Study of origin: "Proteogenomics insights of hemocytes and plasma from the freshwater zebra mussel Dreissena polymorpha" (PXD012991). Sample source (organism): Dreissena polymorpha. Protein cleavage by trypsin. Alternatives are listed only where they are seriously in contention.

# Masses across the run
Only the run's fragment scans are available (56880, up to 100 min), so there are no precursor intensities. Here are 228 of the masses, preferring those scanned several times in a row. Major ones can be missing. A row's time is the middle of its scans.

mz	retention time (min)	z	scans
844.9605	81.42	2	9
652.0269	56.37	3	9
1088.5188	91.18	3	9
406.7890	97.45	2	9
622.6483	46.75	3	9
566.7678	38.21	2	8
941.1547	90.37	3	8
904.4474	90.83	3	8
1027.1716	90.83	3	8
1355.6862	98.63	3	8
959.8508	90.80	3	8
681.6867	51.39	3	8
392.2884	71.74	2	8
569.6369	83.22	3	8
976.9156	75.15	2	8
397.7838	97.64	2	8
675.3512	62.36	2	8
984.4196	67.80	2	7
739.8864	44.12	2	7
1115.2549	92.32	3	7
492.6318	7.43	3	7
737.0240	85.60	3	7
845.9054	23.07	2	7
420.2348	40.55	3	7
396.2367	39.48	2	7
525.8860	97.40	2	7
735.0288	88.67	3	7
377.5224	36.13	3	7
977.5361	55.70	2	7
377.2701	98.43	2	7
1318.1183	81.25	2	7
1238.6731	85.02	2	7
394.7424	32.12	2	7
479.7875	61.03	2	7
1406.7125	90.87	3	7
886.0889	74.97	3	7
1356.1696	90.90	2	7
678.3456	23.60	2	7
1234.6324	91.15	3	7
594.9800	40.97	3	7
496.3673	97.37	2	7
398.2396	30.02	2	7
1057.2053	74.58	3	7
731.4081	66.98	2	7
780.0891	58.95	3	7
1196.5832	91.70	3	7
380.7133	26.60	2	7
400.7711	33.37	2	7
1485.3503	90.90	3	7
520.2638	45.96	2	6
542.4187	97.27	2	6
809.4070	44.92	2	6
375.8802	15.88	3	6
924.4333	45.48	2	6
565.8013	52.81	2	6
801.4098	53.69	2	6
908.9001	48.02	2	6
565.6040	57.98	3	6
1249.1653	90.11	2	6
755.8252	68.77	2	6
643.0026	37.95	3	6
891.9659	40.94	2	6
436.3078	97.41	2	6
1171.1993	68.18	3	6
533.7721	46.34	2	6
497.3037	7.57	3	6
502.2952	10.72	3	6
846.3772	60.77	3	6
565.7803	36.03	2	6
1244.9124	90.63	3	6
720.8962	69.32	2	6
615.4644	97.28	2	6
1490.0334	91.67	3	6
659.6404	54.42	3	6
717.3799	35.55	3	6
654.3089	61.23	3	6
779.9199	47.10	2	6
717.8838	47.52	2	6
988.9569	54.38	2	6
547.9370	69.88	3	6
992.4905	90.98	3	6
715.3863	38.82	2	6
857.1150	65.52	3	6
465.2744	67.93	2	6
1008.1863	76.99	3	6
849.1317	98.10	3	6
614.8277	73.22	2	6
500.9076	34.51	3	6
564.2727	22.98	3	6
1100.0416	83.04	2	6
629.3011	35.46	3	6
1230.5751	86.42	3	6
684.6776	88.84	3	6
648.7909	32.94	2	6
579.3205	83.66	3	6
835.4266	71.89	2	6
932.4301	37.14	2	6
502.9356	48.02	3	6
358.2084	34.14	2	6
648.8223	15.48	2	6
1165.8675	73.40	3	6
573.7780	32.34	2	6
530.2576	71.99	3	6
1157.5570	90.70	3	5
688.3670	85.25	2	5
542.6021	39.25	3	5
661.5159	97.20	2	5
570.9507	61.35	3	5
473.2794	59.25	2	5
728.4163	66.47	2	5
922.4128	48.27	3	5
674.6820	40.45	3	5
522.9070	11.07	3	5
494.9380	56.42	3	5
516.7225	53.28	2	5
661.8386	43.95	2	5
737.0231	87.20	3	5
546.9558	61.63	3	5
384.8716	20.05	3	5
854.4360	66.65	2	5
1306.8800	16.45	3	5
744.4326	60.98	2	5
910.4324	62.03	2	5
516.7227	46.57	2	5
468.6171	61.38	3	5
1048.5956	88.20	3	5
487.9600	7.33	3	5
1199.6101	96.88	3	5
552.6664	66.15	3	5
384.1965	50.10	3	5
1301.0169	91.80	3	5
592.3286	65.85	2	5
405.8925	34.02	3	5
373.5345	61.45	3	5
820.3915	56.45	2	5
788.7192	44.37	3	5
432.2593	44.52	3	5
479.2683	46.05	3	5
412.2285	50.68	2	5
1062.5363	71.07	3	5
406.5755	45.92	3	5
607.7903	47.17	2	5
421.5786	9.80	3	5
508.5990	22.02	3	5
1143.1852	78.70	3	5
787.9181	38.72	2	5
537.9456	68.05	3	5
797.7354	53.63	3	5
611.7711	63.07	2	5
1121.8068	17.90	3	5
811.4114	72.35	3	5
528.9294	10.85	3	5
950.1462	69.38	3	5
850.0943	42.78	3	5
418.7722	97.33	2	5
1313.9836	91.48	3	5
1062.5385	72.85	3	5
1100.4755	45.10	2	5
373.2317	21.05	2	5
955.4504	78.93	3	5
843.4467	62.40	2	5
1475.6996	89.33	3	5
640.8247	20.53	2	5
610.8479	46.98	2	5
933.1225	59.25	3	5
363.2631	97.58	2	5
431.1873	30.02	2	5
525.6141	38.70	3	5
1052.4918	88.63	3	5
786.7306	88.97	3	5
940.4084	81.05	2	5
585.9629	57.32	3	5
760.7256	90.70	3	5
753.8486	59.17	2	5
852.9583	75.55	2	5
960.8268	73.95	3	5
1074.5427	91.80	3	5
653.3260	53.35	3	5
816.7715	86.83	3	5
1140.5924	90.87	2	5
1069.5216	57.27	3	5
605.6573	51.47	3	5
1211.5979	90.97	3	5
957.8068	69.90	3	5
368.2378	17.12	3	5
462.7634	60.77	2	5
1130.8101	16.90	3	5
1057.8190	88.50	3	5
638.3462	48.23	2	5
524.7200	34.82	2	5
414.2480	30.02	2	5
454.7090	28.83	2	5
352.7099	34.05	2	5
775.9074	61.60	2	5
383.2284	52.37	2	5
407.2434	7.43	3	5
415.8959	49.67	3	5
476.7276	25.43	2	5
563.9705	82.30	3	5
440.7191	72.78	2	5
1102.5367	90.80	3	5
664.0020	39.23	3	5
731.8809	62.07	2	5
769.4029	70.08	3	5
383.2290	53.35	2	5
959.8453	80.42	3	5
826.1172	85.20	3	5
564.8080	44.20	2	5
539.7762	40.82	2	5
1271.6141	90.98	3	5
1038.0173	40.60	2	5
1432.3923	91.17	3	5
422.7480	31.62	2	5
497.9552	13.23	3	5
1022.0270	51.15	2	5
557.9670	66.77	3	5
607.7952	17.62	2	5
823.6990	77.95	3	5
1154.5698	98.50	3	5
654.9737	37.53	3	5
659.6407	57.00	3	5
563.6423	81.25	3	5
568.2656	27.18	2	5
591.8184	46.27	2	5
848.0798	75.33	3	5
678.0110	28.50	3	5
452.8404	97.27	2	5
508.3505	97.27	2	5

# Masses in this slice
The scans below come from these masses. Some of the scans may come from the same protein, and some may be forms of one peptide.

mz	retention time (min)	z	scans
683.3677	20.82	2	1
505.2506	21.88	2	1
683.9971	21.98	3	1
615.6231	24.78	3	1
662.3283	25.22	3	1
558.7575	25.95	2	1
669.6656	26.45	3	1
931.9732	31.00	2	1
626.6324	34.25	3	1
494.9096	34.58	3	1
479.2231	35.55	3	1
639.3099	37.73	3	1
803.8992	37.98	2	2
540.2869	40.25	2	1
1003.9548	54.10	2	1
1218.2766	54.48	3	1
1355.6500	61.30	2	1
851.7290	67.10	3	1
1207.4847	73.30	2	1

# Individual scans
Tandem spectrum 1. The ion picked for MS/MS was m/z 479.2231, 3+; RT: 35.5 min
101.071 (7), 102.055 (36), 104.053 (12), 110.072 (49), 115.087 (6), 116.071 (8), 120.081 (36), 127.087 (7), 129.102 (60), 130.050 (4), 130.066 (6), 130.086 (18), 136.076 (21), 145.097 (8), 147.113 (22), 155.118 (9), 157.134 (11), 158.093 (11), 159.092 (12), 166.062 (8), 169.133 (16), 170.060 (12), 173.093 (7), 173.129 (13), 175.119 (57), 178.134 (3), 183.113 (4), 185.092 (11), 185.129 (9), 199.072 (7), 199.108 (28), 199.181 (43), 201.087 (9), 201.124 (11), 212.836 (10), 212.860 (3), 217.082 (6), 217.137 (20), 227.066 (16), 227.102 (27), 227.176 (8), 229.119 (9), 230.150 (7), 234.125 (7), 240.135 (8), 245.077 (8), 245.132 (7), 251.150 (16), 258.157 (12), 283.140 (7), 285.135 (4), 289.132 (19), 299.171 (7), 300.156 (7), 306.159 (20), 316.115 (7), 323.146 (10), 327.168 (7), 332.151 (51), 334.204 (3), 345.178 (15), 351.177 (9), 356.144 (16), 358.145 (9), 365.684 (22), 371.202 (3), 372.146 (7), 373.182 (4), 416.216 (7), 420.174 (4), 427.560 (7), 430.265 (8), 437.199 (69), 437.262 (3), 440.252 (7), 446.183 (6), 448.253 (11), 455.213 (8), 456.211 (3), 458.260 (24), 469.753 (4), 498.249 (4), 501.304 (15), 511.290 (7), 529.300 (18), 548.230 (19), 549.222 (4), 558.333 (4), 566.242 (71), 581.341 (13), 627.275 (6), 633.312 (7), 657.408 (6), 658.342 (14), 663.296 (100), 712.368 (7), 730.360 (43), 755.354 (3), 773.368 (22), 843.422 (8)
Ranking:
- KTDIAEDPEMMR (prob. 99%)
Source protein: Uncharacterized protein (DPMN_075698, A0A9D3YKZ8)
Peak identities: y1 = 175.119 | y2 = 306.159 | y3 = 437.199 | y4 = 566.242 | y5 = 663.296 | y5^2 = 332.151 | b2 = 230.150 | b3 = 345.178 | b3^2 = 173.093 | b4 = 458.260 | b5 = 529.300 | b6 = 658.342 | b7 = 773.368 | y1-NH3 = 158.093 | y2-NH3 = 289.132 | y3-NH3 = 420.174 | y4-H2O = 548.230 | y4-NH3 = 549.222 | y5-H2O^2 = 323.146 | b3-H2O = 327.168 | b4-H2O = 440.252 | b5-H2O = 511.290 | b7-H2O = 755.354 | a4 = 430.265 | a5 = 501.304 | internal-DIA = 300.156 | internal-AED = 316.115 | internal-PEM = 358.145 | imm E = 102.055 | imm M = 104.053

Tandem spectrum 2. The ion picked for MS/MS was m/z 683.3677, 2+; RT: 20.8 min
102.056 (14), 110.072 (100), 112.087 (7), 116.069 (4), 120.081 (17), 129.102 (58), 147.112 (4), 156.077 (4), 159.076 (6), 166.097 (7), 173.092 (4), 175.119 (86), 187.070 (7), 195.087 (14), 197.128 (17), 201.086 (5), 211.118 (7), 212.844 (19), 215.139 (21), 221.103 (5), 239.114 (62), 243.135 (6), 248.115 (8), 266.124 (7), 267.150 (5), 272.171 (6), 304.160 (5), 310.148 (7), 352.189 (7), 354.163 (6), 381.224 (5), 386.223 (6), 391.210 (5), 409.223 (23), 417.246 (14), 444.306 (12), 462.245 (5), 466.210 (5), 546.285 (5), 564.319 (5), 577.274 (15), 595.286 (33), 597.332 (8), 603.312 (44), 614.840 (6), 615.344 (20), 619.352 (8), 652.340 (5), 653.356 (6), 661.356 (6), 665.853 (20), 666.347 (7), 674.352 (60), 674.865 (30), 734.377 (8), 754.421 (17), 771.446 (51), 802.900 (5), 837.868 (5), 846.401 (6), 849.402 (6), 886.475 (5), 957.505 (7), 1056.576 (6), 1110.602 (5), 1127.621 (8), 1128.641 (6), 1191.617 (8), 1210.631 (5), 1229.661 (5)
Ranking:
- HTAVADTPEIRR (prob. 99%)
Source protein: Uncharacterized protein (DPMN_075698, A0A9D3YKZ8)
Peak identities: y1 = 175.119 | y3 = 444.306 | y6 = 771.446 | y6^2 = 386.223 | y7 = 886.475 | y8 = 957.505 | y9 = 1056.576 | y10 = 1127.621 | y10^2 = 564.319 | y11^2 = 614.840 | b2 = 239.114 | b3 = 310.148 | b4 = 409.223 | b6 = 595.286 | b11 = 1191.617 | y6-NH3 = 754.421 | y10-NH3 = 1110.602 | y11-H2O = 1210.631 | b2-H2O = 221.103 | b4-H2O = 391.210 | b5-H2O = 462.245 | b6-H2O = 577.274 | a2 = 211.118 | a4 = 381.224 | p-H2O^2 = 674.352 | p-NH3^2 = 674.865 | internal-AD-CO = 159.076 | internal-TA = 173.092 | internal-AD = 187.070 | internal-EI-CO = 215.139 | internal-EI = 243.135 | imm E = 102.056 | imm H = 110.072 | imm R-NH3 = 112.087

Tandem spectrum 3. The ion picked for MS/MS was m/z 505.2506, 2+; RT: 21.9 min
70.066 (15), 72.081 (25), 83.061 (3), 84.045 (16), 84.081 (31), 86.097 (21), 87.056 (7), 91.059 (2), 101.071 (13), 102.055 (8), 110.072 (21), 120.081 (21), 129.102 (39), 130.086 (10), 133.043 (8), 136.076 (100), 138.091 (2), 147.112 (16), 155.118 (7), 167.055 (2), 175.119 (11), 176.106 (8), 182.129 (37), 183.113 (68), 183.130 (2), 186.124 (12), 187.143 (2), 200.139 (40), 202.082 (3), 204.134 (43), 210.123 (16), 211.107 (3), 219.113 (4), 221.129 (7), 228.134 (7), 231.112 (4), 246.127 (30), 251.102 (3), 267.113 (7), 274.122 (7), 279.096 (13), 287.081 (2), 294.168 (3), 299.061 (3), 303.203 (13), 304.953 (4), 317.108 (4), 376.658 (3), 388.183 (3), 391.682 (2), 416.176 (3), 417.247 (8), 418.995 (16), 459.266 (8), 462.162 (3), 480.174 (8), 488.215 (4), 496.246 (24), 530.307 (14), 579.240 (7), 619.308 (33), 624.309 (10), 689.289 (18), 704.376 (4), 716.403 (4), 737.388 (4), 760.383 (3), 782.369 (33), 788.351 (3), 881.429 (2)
Ranking:
- QVYDSNVGK (prob. 99%)
Source protein: Uncharacterized protein (DPMN_075698, A0A9D3YKZ8)
Peak identities: y1 = 147.112 | y2 = 204.134 | y3 = 303.203 | y4 = 417.247 | y6 = 619.308 | y7 = 782.369 | y7^2 = 391.682 | y8 = 881.429 | b2 = 228.134 | y1-H2O = 129.102 | y1-NH3 = 130.086 | y2-H2O = 186.124 | b2-H2O = 210.123 | b2-NH3 = 211.107 | b4-H2O = 488.215 | b6-H2O = 689.289 | b7-H2O = 788.351 | a1 = 101.071 | a2 = 200.139 | p-H2O^2 = 496.246 | internal-SN = 202.082 | internal-YD-CO = 251.102 | internal-YD = 279.096 | internal-DSN = 317.108 | internal-DSNV = 416.176 | internal-YDSN = 480.174 | imm V = 72.081 | imm Q-NH3 = 84.045 | imm K-NH3 = 84.081 | imm N = 87.056 | imm Y = 136.076

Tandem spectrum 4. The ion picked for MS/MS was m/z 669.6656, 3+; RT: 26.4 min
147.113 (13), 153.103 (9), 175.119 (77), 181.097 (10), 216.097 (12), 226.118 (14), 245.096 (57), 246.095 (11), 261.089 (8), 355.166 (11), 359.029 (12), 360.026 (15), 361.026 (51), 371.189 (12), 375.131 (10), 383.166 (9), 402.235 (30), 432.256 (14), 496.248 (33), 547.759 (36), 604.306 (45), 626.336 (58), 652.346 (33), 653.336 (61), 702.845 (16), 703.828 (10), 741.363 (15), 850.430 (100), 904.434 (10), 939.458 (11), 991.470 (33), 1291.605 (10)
Ranking:
- KNMEVISNVSYHGDKER picked at isotope +1 (prob. 99%)
Source protein: Uncharacterized protein (DPMN_075698, A0A9D3YKZ8)
Peak identities: y1 = 175.119 | y3 = 432.256 | y5 = 604.306 | y6 = 741.363 | y6^2 = 371.189 | y7 = 904.434 | y8 = 991.470 | y11 = 1291.605 | y12^2 = 702.845 | y16^2 = 939.458 | b2-NH3 = 226.118 | internal-NME = 375.131

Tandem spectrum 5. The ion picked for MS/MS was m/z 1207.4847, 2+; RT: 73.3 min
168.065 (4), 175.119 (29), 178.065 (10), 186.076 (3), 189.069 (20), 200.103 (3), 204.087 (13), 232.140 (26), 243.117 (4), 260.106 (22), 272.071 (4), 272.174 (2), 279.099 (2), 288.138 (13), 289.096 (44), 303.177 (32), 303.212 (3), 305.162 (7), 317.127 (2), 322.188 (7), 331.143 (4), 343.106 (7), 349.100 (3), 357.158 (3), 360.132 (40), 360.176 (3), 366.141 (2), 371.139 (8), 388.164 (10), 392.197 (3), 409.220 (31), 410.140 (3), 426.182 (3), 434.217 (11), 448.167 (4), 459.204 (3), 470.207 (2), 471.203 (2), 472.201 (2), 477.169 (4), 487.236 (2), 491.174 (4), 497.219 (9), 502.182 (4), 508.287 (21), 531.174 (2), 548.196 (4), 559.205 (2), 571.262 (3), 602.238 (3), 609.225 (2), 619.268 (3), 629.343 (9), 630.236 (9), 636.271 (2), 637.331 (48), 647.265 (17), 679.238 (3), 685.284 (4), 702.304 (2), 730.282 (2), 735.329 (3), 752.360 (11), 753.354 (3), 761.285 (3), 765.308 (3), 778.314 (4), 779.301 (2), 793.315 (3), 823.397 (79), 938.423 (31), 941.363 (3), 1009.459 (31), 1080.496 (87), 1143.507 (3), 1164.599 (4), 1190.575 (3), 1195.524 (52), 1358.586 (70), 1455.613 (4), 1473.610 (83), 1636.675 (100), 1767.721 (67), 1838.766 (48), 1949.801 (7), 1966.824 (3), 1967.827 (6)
Ranking:
- GMVC[Carbamidomethyl]QAMYDYDAADADEVSFR (prob. 90%)
Source protein: Uncharacterized protein (DPMN_075698, A0A9D3YKZ8)
Peak identities: y1 = 175.119 | y2 = 322.188 | y3 = 409.220 | y4 = 508.287 | y5 = 637.331 | y6 = 752.360 | y7 = 823.397 | y8 = 938.423 | y9 = 1009.459 | y10 = 1080.496 | y11 = 1195.524 | y12 = 1358.586 | y13 = 1473.610 | y14 = 1636.675 | y15 = 1767.721 | y16 = 1838.766 | y17 = 1966.824 | b2 = 189.069 | b3 = 288.138 | b4 = 448.167 | b6 = 647.265 | b7 = 778.314 | b8 = 941.363 | y2-NH3 = 305.162 | y3-NH3 = 392.197 | y6-NH3 = 735.329 | y13-H2O = 1455.613 | y17-NH3 = 1949.801 | b5-NH3 = 559.205 | b6-NH3 = 630.236 | b7-NH3 = 761.285 | a6 = 619.268 | internal-QA = 200.103 | internal-VC[Carbamidomethyl] = 260.106 | internal-YD = 279.099 | internal-C[Carbamidomethyl]Q = 289.096 | internal-QAM = 331.143 | internal-C[Carbamidomethyl]QA = 360.132 | internal-VC[Carbamidomethyl]Q = 388.164 | internal-MYD = 410.140 | internal-VC[Carbamidomethyl]QA = 459.204 | internal-C[Carbamidomethyl]QAM = 491.174 | y17 iso1 = 1967.827

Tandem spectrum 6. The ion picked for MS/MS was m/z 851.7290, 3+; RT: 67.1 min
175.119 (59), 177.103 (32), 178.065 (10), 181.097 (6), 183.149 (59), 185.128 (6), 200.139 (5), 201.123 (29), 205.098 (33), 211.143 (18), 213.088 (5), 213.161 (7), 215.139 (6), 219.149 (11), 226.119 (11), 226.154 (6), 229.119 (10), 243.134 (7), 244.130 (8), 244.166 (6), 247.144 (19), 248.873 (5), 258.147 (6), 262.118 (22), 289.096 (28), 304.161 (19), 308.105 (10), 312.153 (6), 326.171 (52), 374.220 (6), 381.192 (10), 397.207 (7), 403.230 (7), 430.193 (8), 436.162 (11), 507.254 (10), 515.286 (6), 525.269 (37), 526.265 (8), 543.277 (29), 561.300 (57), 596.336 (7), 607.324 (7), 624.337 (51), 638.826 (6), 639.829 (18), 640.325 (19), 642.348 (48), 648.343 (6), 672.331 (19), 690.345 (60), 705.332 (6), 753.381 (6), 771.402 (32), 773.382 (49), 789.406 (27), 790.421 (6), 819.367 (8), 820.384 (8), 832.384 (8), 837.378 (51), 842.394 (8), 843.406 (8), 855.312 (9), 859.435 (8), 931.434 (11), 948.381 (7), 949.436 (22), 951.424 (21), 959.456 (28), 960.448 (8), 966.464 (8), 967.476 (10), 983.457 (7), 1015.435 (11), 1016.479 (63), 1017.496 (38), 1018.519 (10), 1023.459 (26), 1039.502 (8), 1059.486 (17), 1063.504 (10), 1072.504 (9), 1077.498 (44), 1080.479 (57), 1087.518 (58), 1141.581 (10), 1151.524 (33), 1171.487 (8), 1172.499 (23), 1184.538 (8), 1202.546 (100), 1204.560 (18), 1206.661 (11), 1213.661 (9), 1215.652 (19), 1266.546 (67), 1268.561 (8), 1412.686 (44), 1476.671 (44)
Ranking:
- EGDKIVFC[Carbamidomethyl]QPIDAGWM[Oxidation]EGTVER (prob. 99%)
Source protein: Uncharacterized protein (DPMN_075698, A0A9D3YKZ8)
Peak identities: y1 = 175.119 | y2 = 304.161 | y3 = 403.230 | y5 = 561.300 | y6 = 690.345 | y7 = 837.378 | y8 = 1023.459 | y9 = 1080.479 | y10 = 1151.524 | y11 = 1266.546 | y13 = 1476.671 | b4 = 430.193 | b5 = 543.277 | b6 = 642.348 | b7 = 789.406 | b8 = 949.436 | b9 = 1077.498 | y4-NH3^2 = 244.130 | y6-H2O = 672.331 | y7-CH4SO = 773.382 | y7-H2O = 819.367 | y8-CH4SO = 959.456 | y9-CH4SO = 1016.479 | y10-CH4SO = 1087.518 | y11-CH4SO = 1202.546 | y13-CH4SO = 1412.686 | b5-H2O = 525.269 | b6-H2O = 624.337 | b7-H2O = 771.402 | b8-H2O = 931.434 | b9-H2O = 1059.486 | a5 = 515.286 | internal-PI-CO = 183.149 | internal-TV = 201.123 | internal-PI = 211.143 | internal-IV = 213.161 | internal-VF-CO = 219.149 | internal-QP = 226.119 | internal-ID = 229.119 | internal-VF = 247.144 | internal-GTV = 258.147 | internal-C[Carbamidomethyl]Q = 289.096 | internal-FC[Carbamidomethyl] = 308.105 | internal-PID = 326.171 | internal-PIDA = 397.207 | internal-FC[Carbamidomethyl]Q = 436.162

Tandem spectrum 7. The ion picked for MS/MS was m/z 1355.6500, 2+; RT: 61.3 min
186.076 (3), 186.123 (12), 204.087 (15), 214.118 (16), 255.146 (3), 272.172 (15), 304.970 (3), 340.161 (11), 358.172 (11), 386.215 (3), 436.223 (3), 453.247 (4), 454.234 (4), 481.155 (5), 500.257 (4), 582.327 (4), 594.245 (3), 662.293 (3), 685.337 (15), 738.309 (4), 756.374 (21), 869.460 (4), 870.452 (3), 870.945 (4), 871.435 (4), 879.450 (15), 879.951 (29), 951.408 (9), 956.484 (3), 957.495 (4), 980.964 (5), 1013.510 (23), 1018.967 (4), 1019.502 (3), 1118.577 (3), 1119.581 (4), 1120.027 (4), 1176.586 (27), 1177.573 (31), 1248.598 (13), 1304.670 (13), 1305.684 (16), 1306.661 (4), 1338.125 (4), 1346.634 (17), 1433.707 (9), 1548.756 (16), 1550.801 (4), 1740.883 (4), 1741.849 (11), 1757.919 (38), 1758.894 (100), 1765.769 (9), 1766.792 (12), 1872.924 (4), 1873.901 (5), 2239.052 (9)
Ranking:
- NVGSISDYDPLN[Deamidated]EKYGSIAGQNNPR picked at isotope +1 (prob. 90%)
Source protein: Uncharacterized protein (DPMN_075698, A0A9D3YKZ8)
Peak identities: y2 = 272.172 | y3 = 386.215 | y4 = 500.257 | y6 = 685.337 | y7 = 756.374 | y8 = 869.460 | y9 = 956.484 | y10 = 1013.510 | y11 = 1176.586 | y12 = 1304.670 | y13 = 1433.707 | y14 = 1548.756 | y16 = 1758.894 | y16^2 = 879.951 | y17 = 1873.901 | y20 = 2239.052 | y20^2 = 1120.027 | y23^2 = 1248.598 | b2 = 214.118 | b4 = 358.172 | b9 = 951.408 | y2-NH3 = 255.146 | y16-H2O = 1740.883 | y16-NH3 = 1741.849 | y16-H2O^2 = 870.945 | y16-NH3^2 = 871.435 | b4-H2O = 340.161 | b5-H2O = 453.247 | b5-NH3 = 454.234 | a2 = 186.123 | p-NH3^2 = 1346.634 | internal-SDYD = 481.155 | y9 iso1 = 957.495 | y12 iso1 = 1305.684

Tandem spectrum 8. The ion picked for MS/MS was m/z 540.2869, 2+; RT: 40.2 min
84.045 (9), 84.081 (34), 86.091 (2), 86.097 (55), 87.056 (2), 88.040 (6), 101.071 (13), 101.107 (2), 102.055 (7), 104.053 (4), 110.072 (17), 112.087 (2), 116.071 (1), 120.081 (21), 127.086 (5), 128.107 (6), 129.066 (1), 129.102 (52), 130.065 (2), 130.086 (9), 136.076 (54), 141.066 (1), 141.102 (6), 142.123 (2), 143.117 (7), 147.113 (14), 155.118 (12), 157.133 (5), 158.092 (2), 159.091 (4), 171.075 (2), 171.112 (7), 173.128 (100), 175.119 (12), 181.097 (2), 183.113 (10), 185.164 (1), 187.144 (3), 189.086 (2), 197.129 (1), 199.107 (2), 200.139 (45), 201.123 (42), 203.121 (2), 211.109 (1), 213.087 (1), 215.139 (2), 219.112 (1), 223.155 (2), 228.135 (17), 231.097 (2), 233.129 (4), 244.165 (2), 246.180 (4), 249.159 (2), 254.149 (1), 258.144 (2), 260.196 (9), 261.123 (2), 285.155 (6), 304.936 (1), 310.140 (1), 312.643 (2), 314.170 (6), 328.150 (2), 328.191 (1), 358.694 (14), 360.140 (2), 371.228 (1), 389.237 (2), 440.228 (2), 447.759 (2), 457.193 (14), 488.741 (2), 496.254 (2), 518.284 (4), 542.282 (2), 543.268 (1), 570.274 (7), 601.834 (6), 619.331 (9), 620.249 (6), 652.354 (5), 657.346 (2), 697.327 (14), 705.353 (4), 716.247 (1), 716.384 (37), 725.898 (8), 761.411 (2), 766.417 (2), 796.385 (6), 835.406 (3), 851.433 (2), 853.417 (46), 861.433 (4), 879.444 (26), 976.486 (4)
Ranking:
- TVYPTEELK (prob. 99%)
Source protein: Uncharacterized protein (DPMN_075698, A0A9D3YKZ8)
Peak identities: y1 = 147.113 | y2 = 260.196 | y3 = 389.237 | y4 = 518.284 | y5 = 619.331 | y6 = 716.384 | y6^2 = 358.694 | y7 = 879.444 | y7^2 = 440.228 | b2 = 201.123 | y1-H2O = 129.102 | y1-NH3 = 130.086 | y3-H2O = 371.228 | y7-H2O = 861.433 | b2-H2O = 183.113 | a2 = 173.128 | internal-PT-CO = 171.112 | internal-PT-H2O = 181.097 | internal-PT = 199.107 | internal-TE-H2O = 213.087 | internal-TE = 231.097 | internal-YP-CO = 233.129 | internal-YP = 261.123 | internal-PTE-H2O = 310.140 | internal-PTE = 328.150 | internal-TEE = 360.140 | internal-PTEE = 457.193 | internal-PTEEL = 570.274 | imm E-H2O = 84.045 | imm K-NH3 = 84.081 | imm L/I = 86.097 | imm K = 101.107 | imm E = 102.055 | imm Y = 136.076

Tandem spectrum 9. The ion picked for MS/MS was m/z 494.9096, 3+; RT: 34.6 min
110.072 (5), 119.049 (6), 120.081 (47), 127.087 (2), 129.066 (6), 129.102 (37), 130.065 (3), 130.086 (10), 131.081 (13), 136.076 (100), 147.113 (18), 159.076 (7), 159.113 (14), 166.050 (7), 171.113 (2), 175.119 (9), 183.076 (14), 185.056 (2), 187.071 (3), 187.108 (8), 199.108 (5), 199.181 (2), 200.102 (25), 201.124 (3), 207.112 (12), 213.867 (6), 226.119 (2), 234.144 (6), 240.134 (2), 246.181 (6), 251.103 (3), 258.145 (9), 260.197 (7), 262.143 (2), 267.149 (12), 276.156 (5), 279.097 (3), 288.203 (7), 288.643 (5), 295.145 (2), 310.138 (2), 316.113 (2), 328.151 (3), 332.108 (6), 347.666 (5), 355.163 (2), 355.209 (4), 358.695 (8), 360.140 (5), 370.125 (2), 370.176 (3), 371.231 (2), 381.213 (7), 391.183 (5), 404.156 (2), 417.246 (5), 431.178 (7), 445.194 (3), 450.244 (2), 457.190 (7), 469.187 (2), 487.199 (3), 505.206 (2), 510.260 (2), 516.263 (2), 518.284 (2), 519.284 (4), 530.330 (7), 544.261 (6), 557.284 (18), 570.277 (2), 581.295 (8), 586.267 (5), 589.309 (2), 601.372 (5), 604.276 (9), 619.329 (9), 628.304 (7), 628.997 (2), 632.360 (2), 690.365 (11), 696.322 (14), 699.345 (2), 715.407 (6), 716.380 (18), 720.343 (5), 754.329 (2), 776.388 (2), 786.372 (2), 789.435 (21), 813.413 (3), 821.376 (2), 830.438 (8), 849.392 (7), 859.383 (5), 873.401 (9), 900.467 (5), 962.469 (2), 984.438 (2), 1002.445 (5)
Against scan 8, this peptide measures about 403.15 Da heavier. The peaks in common include scan 8's y1, y2, y4, y5, y6 and y6^2. Moved by the same mass: scan 8's b2 to 604.276 (b5 here).
Ranking:
- C[Carbamidomethyl]DKTVYPTEELK (prob. 99%)
Source protein: Uncharacterized protein (DPMN_075698, A0A9D3YKZ8)
Peak identities: y1 = 147.113 | y2 = 260.197 | y4 = 518.284 | y5 = 619.329 | y6 = 716.380 | y6^2 = 358.695 | b3 = 404.156 | b4 = 505.206 | b5 = 604.276 | y1-H2O = 129.102 | y1-NH3 = 130.086 | y3-H2O = 371.231 | b4-H2O = 487.199 | b5-H2O = 586.267 | internal-PTE-H2O = 310.138 | internal-PTE = 328.151 | internal-TEE = 360.140 | internal-PTEE = 457.190 | internal-PTEEL = 570.277 | imm Y = 136.076
Probably co-isolated: FFSVESSASGEHAK, 3+, precursor 494.90. Ions: b2 = 295.145 | y3 = 355.209 | y6 = 628.304 | y7 = 699.345 | y8 = 786.372 | y9 = 873.401 | y10 = 1002.445

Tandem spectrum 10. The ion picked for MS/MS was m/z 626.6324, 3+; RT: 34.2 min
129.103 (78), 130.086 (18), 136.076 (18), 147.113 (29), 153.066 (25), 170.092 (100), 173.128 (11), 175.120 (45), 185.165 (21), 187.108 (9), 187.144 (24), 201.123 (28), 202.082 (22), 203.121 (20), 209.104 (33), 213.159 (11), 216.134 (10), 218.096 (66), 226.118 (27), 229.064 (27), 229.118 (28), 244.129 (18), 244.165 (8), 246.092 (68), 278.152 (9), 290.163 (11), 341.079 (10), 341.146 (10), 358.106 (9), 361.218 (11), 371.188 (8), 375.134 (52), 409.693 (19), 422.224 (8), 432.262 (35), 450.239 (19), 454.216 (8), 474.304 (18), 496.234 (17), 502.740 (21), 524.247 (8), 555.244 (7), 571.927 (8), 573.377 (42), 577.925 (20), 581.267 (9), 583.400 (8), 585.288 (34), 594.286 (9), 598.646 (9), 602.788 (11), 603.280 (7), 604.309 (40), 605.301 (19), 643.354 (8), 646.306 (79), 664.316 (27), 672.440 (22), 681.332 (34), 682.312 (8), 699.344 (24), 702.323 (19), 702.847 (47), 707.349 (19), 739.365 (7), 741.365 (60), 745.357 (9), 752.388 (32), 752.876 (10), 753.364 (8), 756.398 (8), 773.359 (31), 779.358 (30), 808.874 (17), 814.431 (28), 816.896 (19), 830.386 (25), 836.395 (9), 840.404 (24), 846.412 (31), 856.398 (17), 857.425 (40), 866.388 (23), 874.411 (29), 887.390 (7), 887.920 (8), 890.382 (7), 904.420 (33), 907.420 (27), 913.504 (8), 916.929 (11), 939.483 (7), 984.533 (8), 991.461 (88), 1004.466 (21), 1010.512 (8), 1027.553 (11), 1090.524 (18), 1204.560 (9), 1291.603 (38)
Ranking:
- NMEVISNVSYHGDKER (prob. 99%)
Source protein: Uncharacterized protein (DPMN_075698, A0A9D3YKZ8)
Peak identities: y1 = 175.120 | y3 = 432.262 | y5 = 604.309 | y6 = 741.365 | y6^2 = 371.188 | y7 = 904.420 | y8 = 991.461 | y8^2 = 496.234 | y9 = 1090.524 | y10 = 1204.560 | y10^2 = 602.788 | y11 = 1291.603 | y11^2 = 646.306 | y12^2 = 702.847 | y13^2 = 752.388 | y14^2 = 816.896 | b2 = 246.092 | b3 = 375.134 | y7-NH3 = 887.390 | y10-NH3^2 = 594.286 | b2-NH3 = 229.064 | b3-NH3 = 358.106 | b14-NH3^2 = 779.358 | a2 = 218.096 | imm Y = 136.076

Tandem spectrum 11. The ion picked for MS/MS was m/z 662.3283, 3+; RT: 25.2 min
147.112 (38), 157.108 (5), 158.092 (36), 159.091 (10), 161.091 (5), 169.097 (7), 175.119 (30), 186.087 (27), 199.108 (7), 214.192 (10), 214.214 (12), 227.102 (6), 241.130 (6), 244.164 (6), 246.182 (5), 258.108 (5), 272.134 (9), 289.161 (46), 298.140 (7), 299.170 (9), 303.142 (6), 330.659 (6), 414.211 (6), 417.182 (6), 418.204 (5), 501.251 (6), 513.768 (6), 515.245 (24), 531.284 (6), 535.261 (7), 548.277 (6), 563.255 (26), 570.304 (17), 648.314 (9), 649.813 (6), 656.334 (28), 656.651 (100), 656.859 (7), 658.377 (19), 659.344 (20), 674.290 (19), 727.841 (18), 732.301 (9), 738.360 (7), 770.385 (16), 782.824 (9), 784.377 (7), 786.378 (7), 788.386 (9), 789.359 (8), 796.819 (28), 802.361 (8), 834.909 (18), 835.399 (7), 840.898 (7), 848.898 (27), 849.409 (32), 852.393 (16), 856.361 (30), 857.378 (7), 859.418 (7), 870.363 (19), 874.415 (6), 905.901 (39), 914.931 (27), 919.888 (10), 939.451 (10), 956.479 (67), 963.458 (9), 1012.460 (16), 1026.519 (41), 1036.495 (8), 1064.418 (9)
Ranking:
- REQMEQARPAEQLEGGR (prob. 99%)
Source protein: Uncharacterized protein (DPMN_075698, A0A9D3YKZ8)
Peak identities: y1 = 175.119 | y3 = 289.161 | y4 = 418.204 | y5 = 531.284 | y6 = 659.344 | y7 = 788.386 | y8 = 859.418 | y9 = 956.479 | y12^2 = 656.334 | y14^2 = 786.378 | y16^2 = 914.931 | b3 = 414.211 | b5 = 674.290 | b6 = 802.361 | b8^2 = 515.245 | b12^2 = 727.841 | b13^2 = 784.377 | b14^2 = 848.898 | y1-H2O = 157.108 | y1-NH3 = 158.092 | y3-NH3 = 272.134 | y7-H2O = 770.385 | y9-NH3 = 939.451 | y10-NH3^2 = 548.277 | b7-NH3 = 856.361 | b8-NH3 = 1012.460 | p-NH3^3 = 656.651 | internal-PA = 169.097 | internal-EQ = 258.108 | internal-PAE = 298.140

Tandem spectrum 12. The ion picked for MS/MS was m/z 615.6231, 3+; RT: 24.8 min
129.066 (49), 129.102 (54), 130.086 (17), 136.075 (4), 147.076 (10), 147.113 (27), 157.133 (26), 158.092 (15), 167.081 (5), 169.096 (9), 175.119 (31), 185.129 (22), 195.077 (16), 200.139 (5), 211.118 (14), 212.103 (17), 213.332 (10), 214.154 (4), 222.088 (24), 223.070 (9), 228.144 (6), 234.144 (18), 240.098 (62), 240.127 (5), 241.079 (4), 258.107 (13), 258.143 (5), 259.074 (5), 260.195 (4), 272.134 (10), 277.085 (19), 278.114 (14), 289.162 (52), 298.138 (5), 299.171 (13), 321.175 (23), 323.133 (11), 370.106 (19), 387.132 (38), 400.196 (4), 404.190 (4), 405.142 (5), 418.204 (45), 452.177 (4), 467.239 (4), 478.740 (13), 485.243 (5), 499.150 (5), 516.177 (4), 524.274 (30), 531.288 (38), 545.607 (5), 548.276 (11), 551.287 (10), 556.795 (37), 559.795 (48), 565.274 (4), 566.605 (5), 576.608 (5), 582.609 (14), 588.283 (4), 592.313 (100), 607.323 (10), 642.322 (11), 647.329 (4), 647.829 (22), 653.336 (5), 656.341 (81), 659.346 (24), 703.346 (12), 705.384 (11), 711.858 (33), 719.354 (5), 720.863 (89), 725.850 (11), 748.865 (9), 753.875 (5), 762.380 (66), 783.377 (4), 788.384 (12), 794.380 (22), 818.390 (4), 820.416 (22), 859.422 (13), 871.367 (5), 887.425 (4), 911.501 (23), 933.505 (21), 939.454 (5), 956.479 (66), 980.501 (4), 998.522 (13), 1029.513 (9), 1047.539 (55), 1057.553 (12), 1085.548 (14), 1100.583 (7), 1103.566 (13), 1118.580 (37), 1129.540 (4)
Compared with scan 11, this peptide measures about 140.12 Da lighter. The peaks in common include that scan's y3, y4, y5, y6, y7, y8, y9 and y12^2.
Ranking:
- EQM[Oxidation]EQARPAEQLEGGR (prob. 99%)
Source protein: Uncharacterized protein (DPMN_075698, A0A9D3YKZ8)
Peak identities: y1 = 175.119 | y3 = 289.162 | y4 = 418.204 | y5 = 531.288 | y6 = 659.346 | y7 = 788.384 | y8 = 859.422 | y9 = 956.479 | y9^2 = 478.740 | y10^2 = 556.795 | y11^2 = 592.313 | y12^2 = 656.341 | y13^2 = 720.863 | y14^2 = 794.380 | b2 = 258.107 | b3 = 405.142 | y1-NH3 = 158.092 | y3-NH3 = 272.134 | y4-H2O = 400.196 | y6-NH3 = 642.322 | y6-H2O^2 = 321.175 | y9-NH3 = 939.454 | y10-NH3^2 = 548.276 | y12-H2O^2 = 647.329 | y12-NH3^2 = 647.829 | y13-H2O^2 = 711.858 | y14-CH4SO^2 = 762.380 | b2-H2O = 240.098 | b2-NH3 = 241.079 | b3-H2O = 387.132 | b4-H2O = 516.177 | b7-H2O = 871.367 | internal-PA = 169.096 | internal-AR = 228.144 | internal-M[Oxidation]E-H2O = 259.074 | internal-M[Oxidation]E = 277.085 | internal-PAE = 298.138 | internal-EQAR = 485.243

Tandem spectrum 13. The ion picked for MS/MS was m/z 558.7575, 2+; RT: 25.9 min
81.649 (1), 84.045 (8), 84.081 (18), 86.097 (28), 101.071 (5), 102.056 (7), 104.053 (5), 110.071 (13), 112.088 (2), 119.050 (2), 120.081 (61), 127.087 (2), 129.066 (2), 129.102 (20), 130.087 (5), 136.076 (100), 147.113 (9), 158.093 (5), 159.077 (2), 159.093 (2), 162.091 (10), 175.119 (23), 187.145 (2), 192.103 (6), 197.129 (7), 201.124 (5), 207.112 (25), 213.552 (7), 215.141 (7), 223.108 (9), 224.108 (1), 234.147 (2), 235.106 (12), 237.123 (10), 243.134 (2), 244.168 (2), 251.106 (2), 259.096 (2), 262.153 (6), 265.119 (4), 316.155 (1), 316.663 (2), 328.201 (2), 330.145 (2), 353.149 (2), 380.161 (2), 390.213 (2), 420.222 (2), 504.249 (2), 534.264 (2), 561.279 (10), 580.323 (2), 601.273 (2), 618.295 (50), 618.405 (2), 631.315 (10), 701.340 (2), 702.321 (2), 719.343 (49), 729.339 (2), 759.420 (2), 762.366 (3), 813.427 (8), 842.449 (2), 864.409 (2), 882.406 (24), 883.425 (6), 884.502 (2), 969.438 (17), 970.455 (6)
Ranking:
- FSYTGGNQSR (prob. 99%)
Source protein: a variant or close relative of Uncharacterized protein (DPMN_075698, A0A9D3YKZ8)
Peak identities: y1 = 175.119 | y2 = 262.153 | y3 = 390.213 | y4 = 504.249 | y5 = 561.279 | y6 = 618.295 | y7 = 719.343 | y8 = 882.406 | y9 = 969.438 | b2 = 235.106 | y1-NH3 = 158.093 | y6-NH3 = 601.273 | y7-H2O = 701.340 | y7-NH3 = 702.321 | y8-H2O = 864.409 | b3-H2O = 380.161 | a2 = 207.112 | internal-TG = 159.077 | internal-YT-CO = 237.123 | internal-YT = 265.119 | imm Q-NH3 = 84.045 | imm Q = 101.071 | imm R-NH3 = 112.088 | imm F = 120.081 | imm Y = 136.076

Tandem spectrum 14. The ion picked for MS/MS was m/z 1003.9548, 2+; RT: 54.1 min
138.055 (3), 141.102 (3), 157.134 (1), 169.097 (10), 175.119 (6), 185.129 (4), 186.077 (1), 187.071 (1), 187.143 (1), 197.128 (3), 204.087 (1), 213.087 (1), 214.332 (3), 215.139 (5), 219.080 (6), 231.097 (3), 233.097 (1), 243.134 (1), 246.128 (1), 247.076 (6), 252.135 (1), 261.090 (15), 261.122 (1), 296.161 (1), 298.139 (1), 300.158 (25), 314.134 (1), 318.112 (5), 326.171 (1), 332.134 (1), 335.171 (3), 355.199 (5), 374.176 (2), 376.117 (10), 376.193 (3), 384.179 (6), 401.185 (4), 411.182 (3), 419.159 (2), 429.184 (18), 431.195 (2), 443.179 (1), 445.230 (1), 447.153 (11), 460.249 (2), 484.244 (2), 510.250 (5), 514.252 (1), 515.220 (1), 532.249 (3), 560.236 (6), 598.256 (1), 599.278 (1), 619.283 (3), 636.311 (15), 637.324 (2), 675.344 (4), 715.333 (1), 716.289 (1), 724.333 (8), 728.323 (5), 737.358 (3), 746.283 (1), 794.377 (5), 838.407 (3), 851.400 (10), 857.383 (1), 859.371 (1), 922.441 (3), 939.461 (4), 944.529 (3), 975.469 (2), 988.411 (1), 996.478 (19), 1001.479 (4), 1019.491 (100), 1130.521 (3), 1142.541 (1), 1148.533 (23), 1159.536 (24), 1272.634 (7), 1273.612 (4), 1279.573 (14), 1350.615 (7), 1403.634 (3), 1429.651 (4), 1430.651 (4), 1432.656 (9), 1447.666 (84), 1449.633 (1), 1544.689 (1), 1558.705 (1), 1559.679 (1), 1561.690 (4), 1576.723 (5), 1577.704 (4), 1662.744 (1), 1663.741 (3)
Ranking:
- IADMEPAMEPAGGTPYSNR (prob. 99%)
Source protein: Uncharacterized protein (DPMN_075698, A0A9D3YKZ8)
Peak identities: y1 = 175.119 | y3 = 376.193 | y5 = 636.311 | y6 = 737.358 | y7 = 794.377 | y8 = 851.400 | y9 = 922.441 | y10 = 1019.491 | y10^2 = 510.250 | y11 = 1148.533 | y12 = 1279.573 | y13 = 1350.615 | y14 = 1447.666 | y14^2 = 724.333 | y15 = 1576.723 | b2 = 185.129 | b3 = 300.158 | b4 = 431.195 | b5 = 560.236 | b7 = 728.323 | b8 = 859.371 | b9 = 988.411 | y5-NH3 = 619.283 | y10-H2O = 1001.479 | y11-H2O = 1130.521 | y14-H2O = 1429.651 | y14-NH3 = 1430.651 | y14-H2O^2 = 715.333 | y15-H2O = 1558.705 | y15-NH3 = 1559.679 | a2 = 157.134 | internal-PA-CO = 141.102 | internal-PA = 169.097 | internal-AD = 187.071 | internal-DM-CO = 219.080 | internal-ME-CO = 233.097 | internal-DM = 247.076 | internal-ME = 261.090 | internal-PY = 261.122 | internal-EPA = 298.139 | internal-ADM = 318.112 | internal-DME = 376.117 | internal-ADME = 447.153
Probably co-isolated: ITETEC[Carbamidomethyl]IYGTYSQGVER, 2+, precursor 1003.46. Ions: b2 = 215.139 | b4 = 445.230 | y4 = 460.249 | y6 = 675.344 | y7 = 838.407 | y9 = 996.478 | y10 = 1159.536 | y12 = 1432.656 | y13 = 1561.690 | y14 = 1662.744

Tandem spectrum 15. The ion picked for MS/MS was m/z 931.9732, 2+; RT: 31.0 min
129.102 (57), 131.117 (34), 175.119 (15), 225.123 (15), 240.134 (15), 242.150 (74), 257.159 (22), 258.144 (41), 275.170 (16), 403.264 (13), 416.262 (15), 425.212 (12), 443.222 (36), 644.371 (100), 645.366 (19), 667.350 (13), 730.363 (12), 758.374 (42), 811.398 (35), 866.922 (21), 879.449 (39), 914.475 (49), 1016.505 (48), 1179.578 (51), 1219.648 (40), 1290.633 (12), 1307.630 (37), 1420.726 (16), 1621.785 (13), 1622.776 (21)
Ranking:
- IQSNIQYHAEFEKQK (prob. 99%)
Source protein: Uncharacterized protein (DPMN_075698, A0A9D3YKZ8)
Peak identities: y2 = 275.170 | y3 = 403.264 | y7 = 879.449 | y8 = 1016.505 | y9 = 1179.578 | y10 = 1307.630 | y11 = 1420.726 | y13 = 1621.785 | y13^2 = 811.398 | b2 = 242.150 | b4 = 443.222 | y1-H2O = 129.102 | y2-H2O = 257.159 | y2-NH3 = 258.144 | y14-NH3^2 = 866.922 | b2-NH3 = 225.123 | b4-H2O = 425.212 | y13 iso1 = 1622.776

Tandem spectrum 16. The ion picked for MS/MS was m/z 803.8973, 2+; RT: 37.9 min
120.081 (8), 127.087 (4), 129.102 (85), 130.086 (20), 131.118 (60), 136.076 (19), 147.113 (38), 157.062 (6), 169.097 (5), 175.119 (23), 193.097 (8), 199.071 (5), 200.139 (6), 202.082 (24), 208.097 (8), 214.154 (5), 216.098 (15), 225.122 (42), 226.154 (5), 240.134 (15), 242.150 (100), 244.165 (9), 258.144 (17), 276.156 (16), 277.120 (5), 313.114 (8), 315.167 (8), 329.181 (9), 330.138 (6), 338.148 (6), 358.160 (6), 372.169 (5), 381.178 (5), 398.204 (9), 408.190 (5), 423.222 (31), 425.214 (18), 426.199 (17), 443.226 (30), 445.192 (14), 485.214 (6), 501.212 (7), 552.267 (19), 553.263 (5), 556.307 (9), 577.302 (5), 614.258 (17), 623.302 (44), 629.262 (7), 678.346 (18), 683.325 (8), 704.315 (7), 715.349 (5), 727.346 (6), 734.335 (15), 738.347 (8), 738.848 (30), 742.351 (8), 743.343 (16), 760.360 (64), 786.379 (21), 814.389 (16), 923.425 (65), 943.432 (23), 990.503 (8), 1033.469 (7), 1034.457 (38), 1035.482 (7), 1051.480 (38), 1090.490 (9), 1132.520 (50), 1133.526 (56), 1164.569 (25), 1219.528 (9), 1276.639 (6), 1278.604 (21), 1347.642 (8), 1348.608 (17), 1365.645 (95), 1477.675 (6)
Relative to scan 15, this peptide measures about 256.15 Da lighter. The peaks in common include scan 15's b2 and b4. Shifted by that mass: that scan's y3 to 147.113 (y1 here), y7 to 623.302 (y5 here), y8 to 760.360 (y6 here), y9 to 923.425 (y7 here), y10 to 1051.480 (y8 here).
Ranking:
- IQSNIQYHAEFEK (prob. 99%)
Source protein: Uncharacterized protein (DPMN_075698, A0A9D3YKZ8)
Peak identities: y1 = 147.113 | y2 = 276.156 | y3 = 423.222 | y4 = 552.267 | y5 = 623.302 | y6 = 760.360 | y7 = 923.425 | y8 = 1051.480 | y9 = 1164.569 | y10 = 1278.604 | y11 = 1365.645 | y11^2 = 683.325 | b2 = 242.150 | b3 = 329.181 | b4 = 443.226 | b5 = 556.307 | y1-H2O = 129.102 | y1-NH3 = 130.086 | y2-H2O = 258.144 | y6-H2O = 742.351 | y6-NH3 = 743.343 | y6-NH3^2 = 372.169 | y8-H2O = 1033.469 | y8-NH3 = 1034.457 | y11-H2O = 1347.642 | y11-NH3 = 1348.608 | y12-H2O^2 = 738.347 | y12-NH3^2 = 738.848 | b2-NH3 = 225.122 | b4-H2O = 425.214 | b4-NH3 = 426.199 | a2 = 214.154 | internal-SN = 202.082 | internal-QS = 216.098 | internal-EF = 277.120 | internal-SNI = 315.167 | internal-QSN = 330.138 | internal-HAE = 338.148 | internal-HAEF = 485.214 | internal-YHAE = 501.212 | imm F = 120.081 | imm Y = 136.076

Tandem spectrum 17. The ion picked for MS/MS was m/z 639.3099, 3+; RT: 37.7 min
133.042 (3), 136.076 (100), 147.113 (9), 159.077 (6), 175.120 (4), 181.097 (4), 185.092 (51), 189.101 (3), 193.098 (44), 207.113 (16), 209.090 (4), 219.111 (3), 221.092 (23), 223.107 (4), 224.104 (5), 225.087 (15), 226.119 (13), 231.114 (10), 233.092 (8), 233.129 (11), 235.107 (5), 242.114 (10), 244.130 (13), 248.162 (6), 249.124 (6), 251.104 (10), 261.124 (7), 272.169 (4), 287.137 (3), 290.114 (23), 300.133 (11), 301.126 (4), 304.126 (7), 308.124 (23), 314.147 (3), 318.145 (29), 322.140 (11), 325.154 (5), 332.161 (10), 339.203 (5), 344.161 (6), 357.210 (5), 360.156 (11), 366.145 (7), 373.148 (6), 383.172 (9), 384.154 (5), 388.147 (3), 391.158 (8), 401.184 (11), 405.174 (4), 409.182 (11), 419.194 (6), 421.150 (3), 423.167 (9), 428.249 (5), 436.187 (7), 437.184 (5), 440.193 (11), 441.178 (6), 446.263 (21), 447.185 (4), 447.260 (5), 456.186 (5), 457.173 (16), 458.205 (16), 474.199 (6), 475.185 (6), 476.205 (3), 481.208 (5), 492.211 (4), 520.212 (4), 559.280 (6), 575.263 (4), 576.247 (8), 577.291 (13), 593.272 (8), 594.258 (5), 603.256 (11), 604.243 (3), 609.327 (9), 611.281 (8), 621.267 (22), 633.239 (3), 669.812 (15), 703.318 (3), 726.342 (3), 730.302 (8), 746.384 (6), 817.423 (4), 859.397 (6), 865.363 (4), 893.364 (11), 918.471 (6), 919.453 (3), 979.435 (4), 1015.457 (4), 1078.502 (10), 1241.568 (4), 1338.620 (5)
Ranking:
- GYDKLPYC[Carbamidomethyl]TAHYPTTK picked at isotope +1 (prob. 99%)
Source protein: Uncharacterized protein (DPMN_075698, A0A9D3YKZ8)
Peak identities: y1 = 147.113 | y2 = 248.162 | y4 = 446.263 | y5 = 609.327 | y6 = 746.384 | y7 = 817.423 | y8 = 918.471 | y9 = 1078.502 | y10 = 1241.568 | y11 = 1338.620 | y11^2 = 669.812 | b2 = 221.092 | y4-H2O = 428.249 | b4-NH3 = 447.185 | b8-H2O = 979.435 | a2 = 193.098 | a3 = 308.124 | internal-PYC[Carbamidomethyl]TAH = 730.302 | imm C(cam) = 133.042 | imm Y = 136.076

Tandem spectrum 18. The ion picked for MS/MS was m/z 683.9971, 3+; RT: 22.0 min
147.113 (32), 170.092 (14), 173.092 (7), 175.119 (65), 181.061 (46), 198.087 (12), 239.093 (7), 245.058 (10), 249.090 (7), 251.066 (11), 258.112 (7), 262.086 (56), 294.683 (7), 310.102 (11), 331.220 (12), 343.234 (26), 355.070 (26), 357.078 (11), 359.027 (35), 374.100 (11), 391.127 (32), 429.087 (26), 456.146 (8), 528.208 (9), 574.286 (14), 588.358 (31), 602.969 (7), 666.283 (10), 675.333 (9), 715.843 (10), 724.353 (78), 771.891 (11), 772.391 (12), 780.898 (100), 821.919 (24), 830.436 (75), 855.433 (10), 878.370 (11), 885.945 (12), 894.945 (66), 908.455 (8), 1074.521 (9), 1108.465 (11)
Ranking:
- NM[Oxidation]EVISNVSYHGDKERR (prob. 99%)
Source protein: Uncharacterized protein (DPMN_075698, A0A9D3YKZ8)
Peak identities: y1 = 175.119 | y2 = 331.220 | y4 = 588.358 | y4^2 = 294.683 | y9^2 = 574.286 | y12^2 = 724.353 | y13^2 = 780.898 | y14^2 = 830.436 | y15^2 = 894.945 | b2 = 262.086 | b3 = 391.127 | y12-NH3^2 = 715.843 | y13-H2O^2 = 771.891 | y13-NH3^2 = 772.391 | y14-NH3^2 = 821.919 | y15-H2O^2 = 885.945 | b2-CH4SO = 198.087 | b2-NH3 = 245.058 | b3-NH3 = 374.100

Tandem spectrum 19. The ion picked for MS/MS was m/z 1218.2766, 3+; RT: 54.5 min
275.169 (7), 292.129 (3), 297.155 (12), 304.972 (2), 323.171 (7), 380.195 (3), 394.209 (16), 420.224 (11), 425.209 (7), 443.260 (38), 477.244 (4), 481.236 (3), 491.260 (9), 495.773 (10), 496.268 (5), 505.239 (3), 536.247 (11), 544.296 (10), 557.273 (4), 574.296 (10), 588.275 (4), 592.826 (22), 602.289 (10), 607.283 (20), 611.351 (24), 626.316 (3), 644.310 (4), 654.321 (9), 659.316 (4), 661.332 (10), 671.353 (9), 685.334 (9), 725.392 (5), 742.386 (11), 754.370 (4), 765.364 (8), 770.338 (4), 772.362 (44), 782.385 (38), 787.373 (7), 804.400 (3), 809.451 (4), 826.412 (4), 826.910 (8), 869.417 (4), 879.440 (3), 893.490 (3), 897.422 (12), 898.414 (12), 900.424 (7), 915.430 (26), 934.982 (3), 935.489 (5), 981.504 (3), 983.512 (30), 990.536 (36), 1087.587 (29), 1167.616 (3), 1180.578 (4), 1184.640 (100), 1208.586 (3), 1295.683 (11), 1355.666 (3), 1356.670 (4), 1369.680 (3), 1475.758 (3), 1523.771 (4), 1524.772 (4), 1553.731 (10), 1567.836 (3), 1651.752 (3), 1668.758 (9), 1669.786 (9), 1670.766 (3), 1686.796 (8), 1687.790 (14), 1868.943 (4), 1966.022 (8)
Ranking:
- QPAQQAYQPPAQSYQPPPQAYQPPPPANPAPAAGK picked at isotope +1 (prob. 85%)
Source protein: Uncharacterized protein (DPMN_075698, A0A9D3YKZ8)
Peak identities: y3 = 275.169 | y5 = 443.260 | y7 = 611.351 | y8 = 725.392 | y10 = 893.490 | y11 = 990.536 | y11^2 = 495.773 | y12 = 1087.587 | y12^2 = 544.296 | y13 = 1184.640 | y13^2 = 592.826 | y15 = 1475.758 | y19 = 1868.943 | y19^2 = 934.982 | y20 = 1966.022 | y20^2 = 983.512 | b3 = 297.155 | b4 = 425.209 | b7 = 787.373 | b8 = 915.430 | b11 = 1180.578 | b15 = 1686.796 | y13-NH3 = 1167.616 | y14-NH3 = 1295.683 | b5-NH3 = 536.247 | b6-NH3 = 607.283 | b7-NH3 = 770.338 | b8-H2O = 897.422 | b8-NH3 = 898.414 | b15-H2O = 1668.758 | internal-YQ = 292.129 | internal-QPP = 323.171 | internal-PPAN = 380.195 | internal-QPPA = 394.209 | internal-QPPP = 420.224 | internal-PPPAN = 477.244 | internal-PPAQS = 481.236 | internal-PPPQA = 491.260 | internal-PPQAY = 557.273 | internal-PPPPAN = 574.296 | internal-PQAYQ = 588.275 | internal-PPPQAY = 654.321 | internal-PAQQAY = 659.316 | internal-PPQAYQ = 685.334 | y19^2 iso1 = 935.489 | b15 iso1 = 1687.790

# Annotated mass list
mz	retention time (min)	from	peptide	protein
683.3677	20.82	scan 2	HTAVADTPEIRR	Uncharacterized protein (A0A9D3YKZ8)
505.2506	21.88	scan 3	QVYDSNVGK	Uncharacterized protein (A0A9D3YKZ8)
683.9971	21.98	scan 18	NM[Oxidation]EVISNVSYHGDKERR	Uncharacterized protein (A0A9D3YKZ8)
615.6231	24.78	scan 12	EQM[Oxidation]EQARPAEQLEGGR	Uncharacterized protein (A0A9D3YKZ8)
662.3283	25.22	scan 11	REQMEQARPAEQLEGGR	Uncharacterized protein (A0A9D3YKZ8)
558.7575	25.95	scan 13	FSYTGGNQSR	a variant or close relative of Uncharacterized protein (A0A9D3YKZ8)
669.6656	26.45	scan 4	KNMEVISNVSYHGDKER picked at isotope +1	Uncharacterized protein (A0A9D3YKZ8)
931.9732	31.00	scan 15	IQSNIQYHAEFEKQK	Uncharacterized protein (A0A9D3YKZ8)
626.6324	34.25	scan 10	NMEVISNVSYHGDKER	Uncharacterized protein (A0A9D3YKZ8)
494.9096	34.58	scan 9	C[Carbamidomethyl]DKTVYPTEELK	Uncharacterized protein (A0A9D3YKZ8)
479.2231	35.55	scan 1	KTDIAEDPEMMR	Uncharacterized protein (A0A9D3YKZ8)
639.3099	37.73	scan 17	GYDKLPYC[Carbamidomethyl]TAHYPTTK picked at isotope +1	Uncharacterized protein (A0A9D3YKZ8)
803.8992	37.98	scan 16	IQSNIQYHAEFEK	Uncharacterized protein (A0A9D3YKZ8)
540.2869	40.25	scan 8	TVYPTEELK	Uncharacterized protein (A0A9D3YKZ8)
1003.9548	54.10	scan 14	IADMEPAMEPAGGTPYSNR	Uncharacterized protein (A0A9D3YKZ8)
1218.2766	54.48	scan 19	QPAQQAYQPPAQSYQPPPQAYQPPPPANPAPAAGK picked at isotope +1	Uncharacterized protein (A0A9D3YKZ8)
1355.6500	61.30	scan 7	NVGSISDYDPLN[Deamidated]EKYGSIAGQNNPR picked at isotope +1	Uncharacterized protein (A0A9D3YKZ8)
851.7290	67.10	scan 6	EGDKIVFC[Carbamidomethyl]QPIDAGWM[Oxidation]EGTVER	Uncharacterized protein (A0A9D3YKZ8)
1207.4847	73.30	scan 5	GMVC[Carbamidomethyl]QAMYDYDAADADEVSFR	Uncharacterized protein (A0A9D3YKZ8)

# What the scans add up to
- Scans 1, 2, 3, 4, 5, 6, 7, 8, 9, 10, 11, 12, 13, 14, 15, 16, 17, 18 and 19: 19 peptides of Uncharacterized protein (DPMN_075698, A0A9D3YKZ8) or of its close relatives.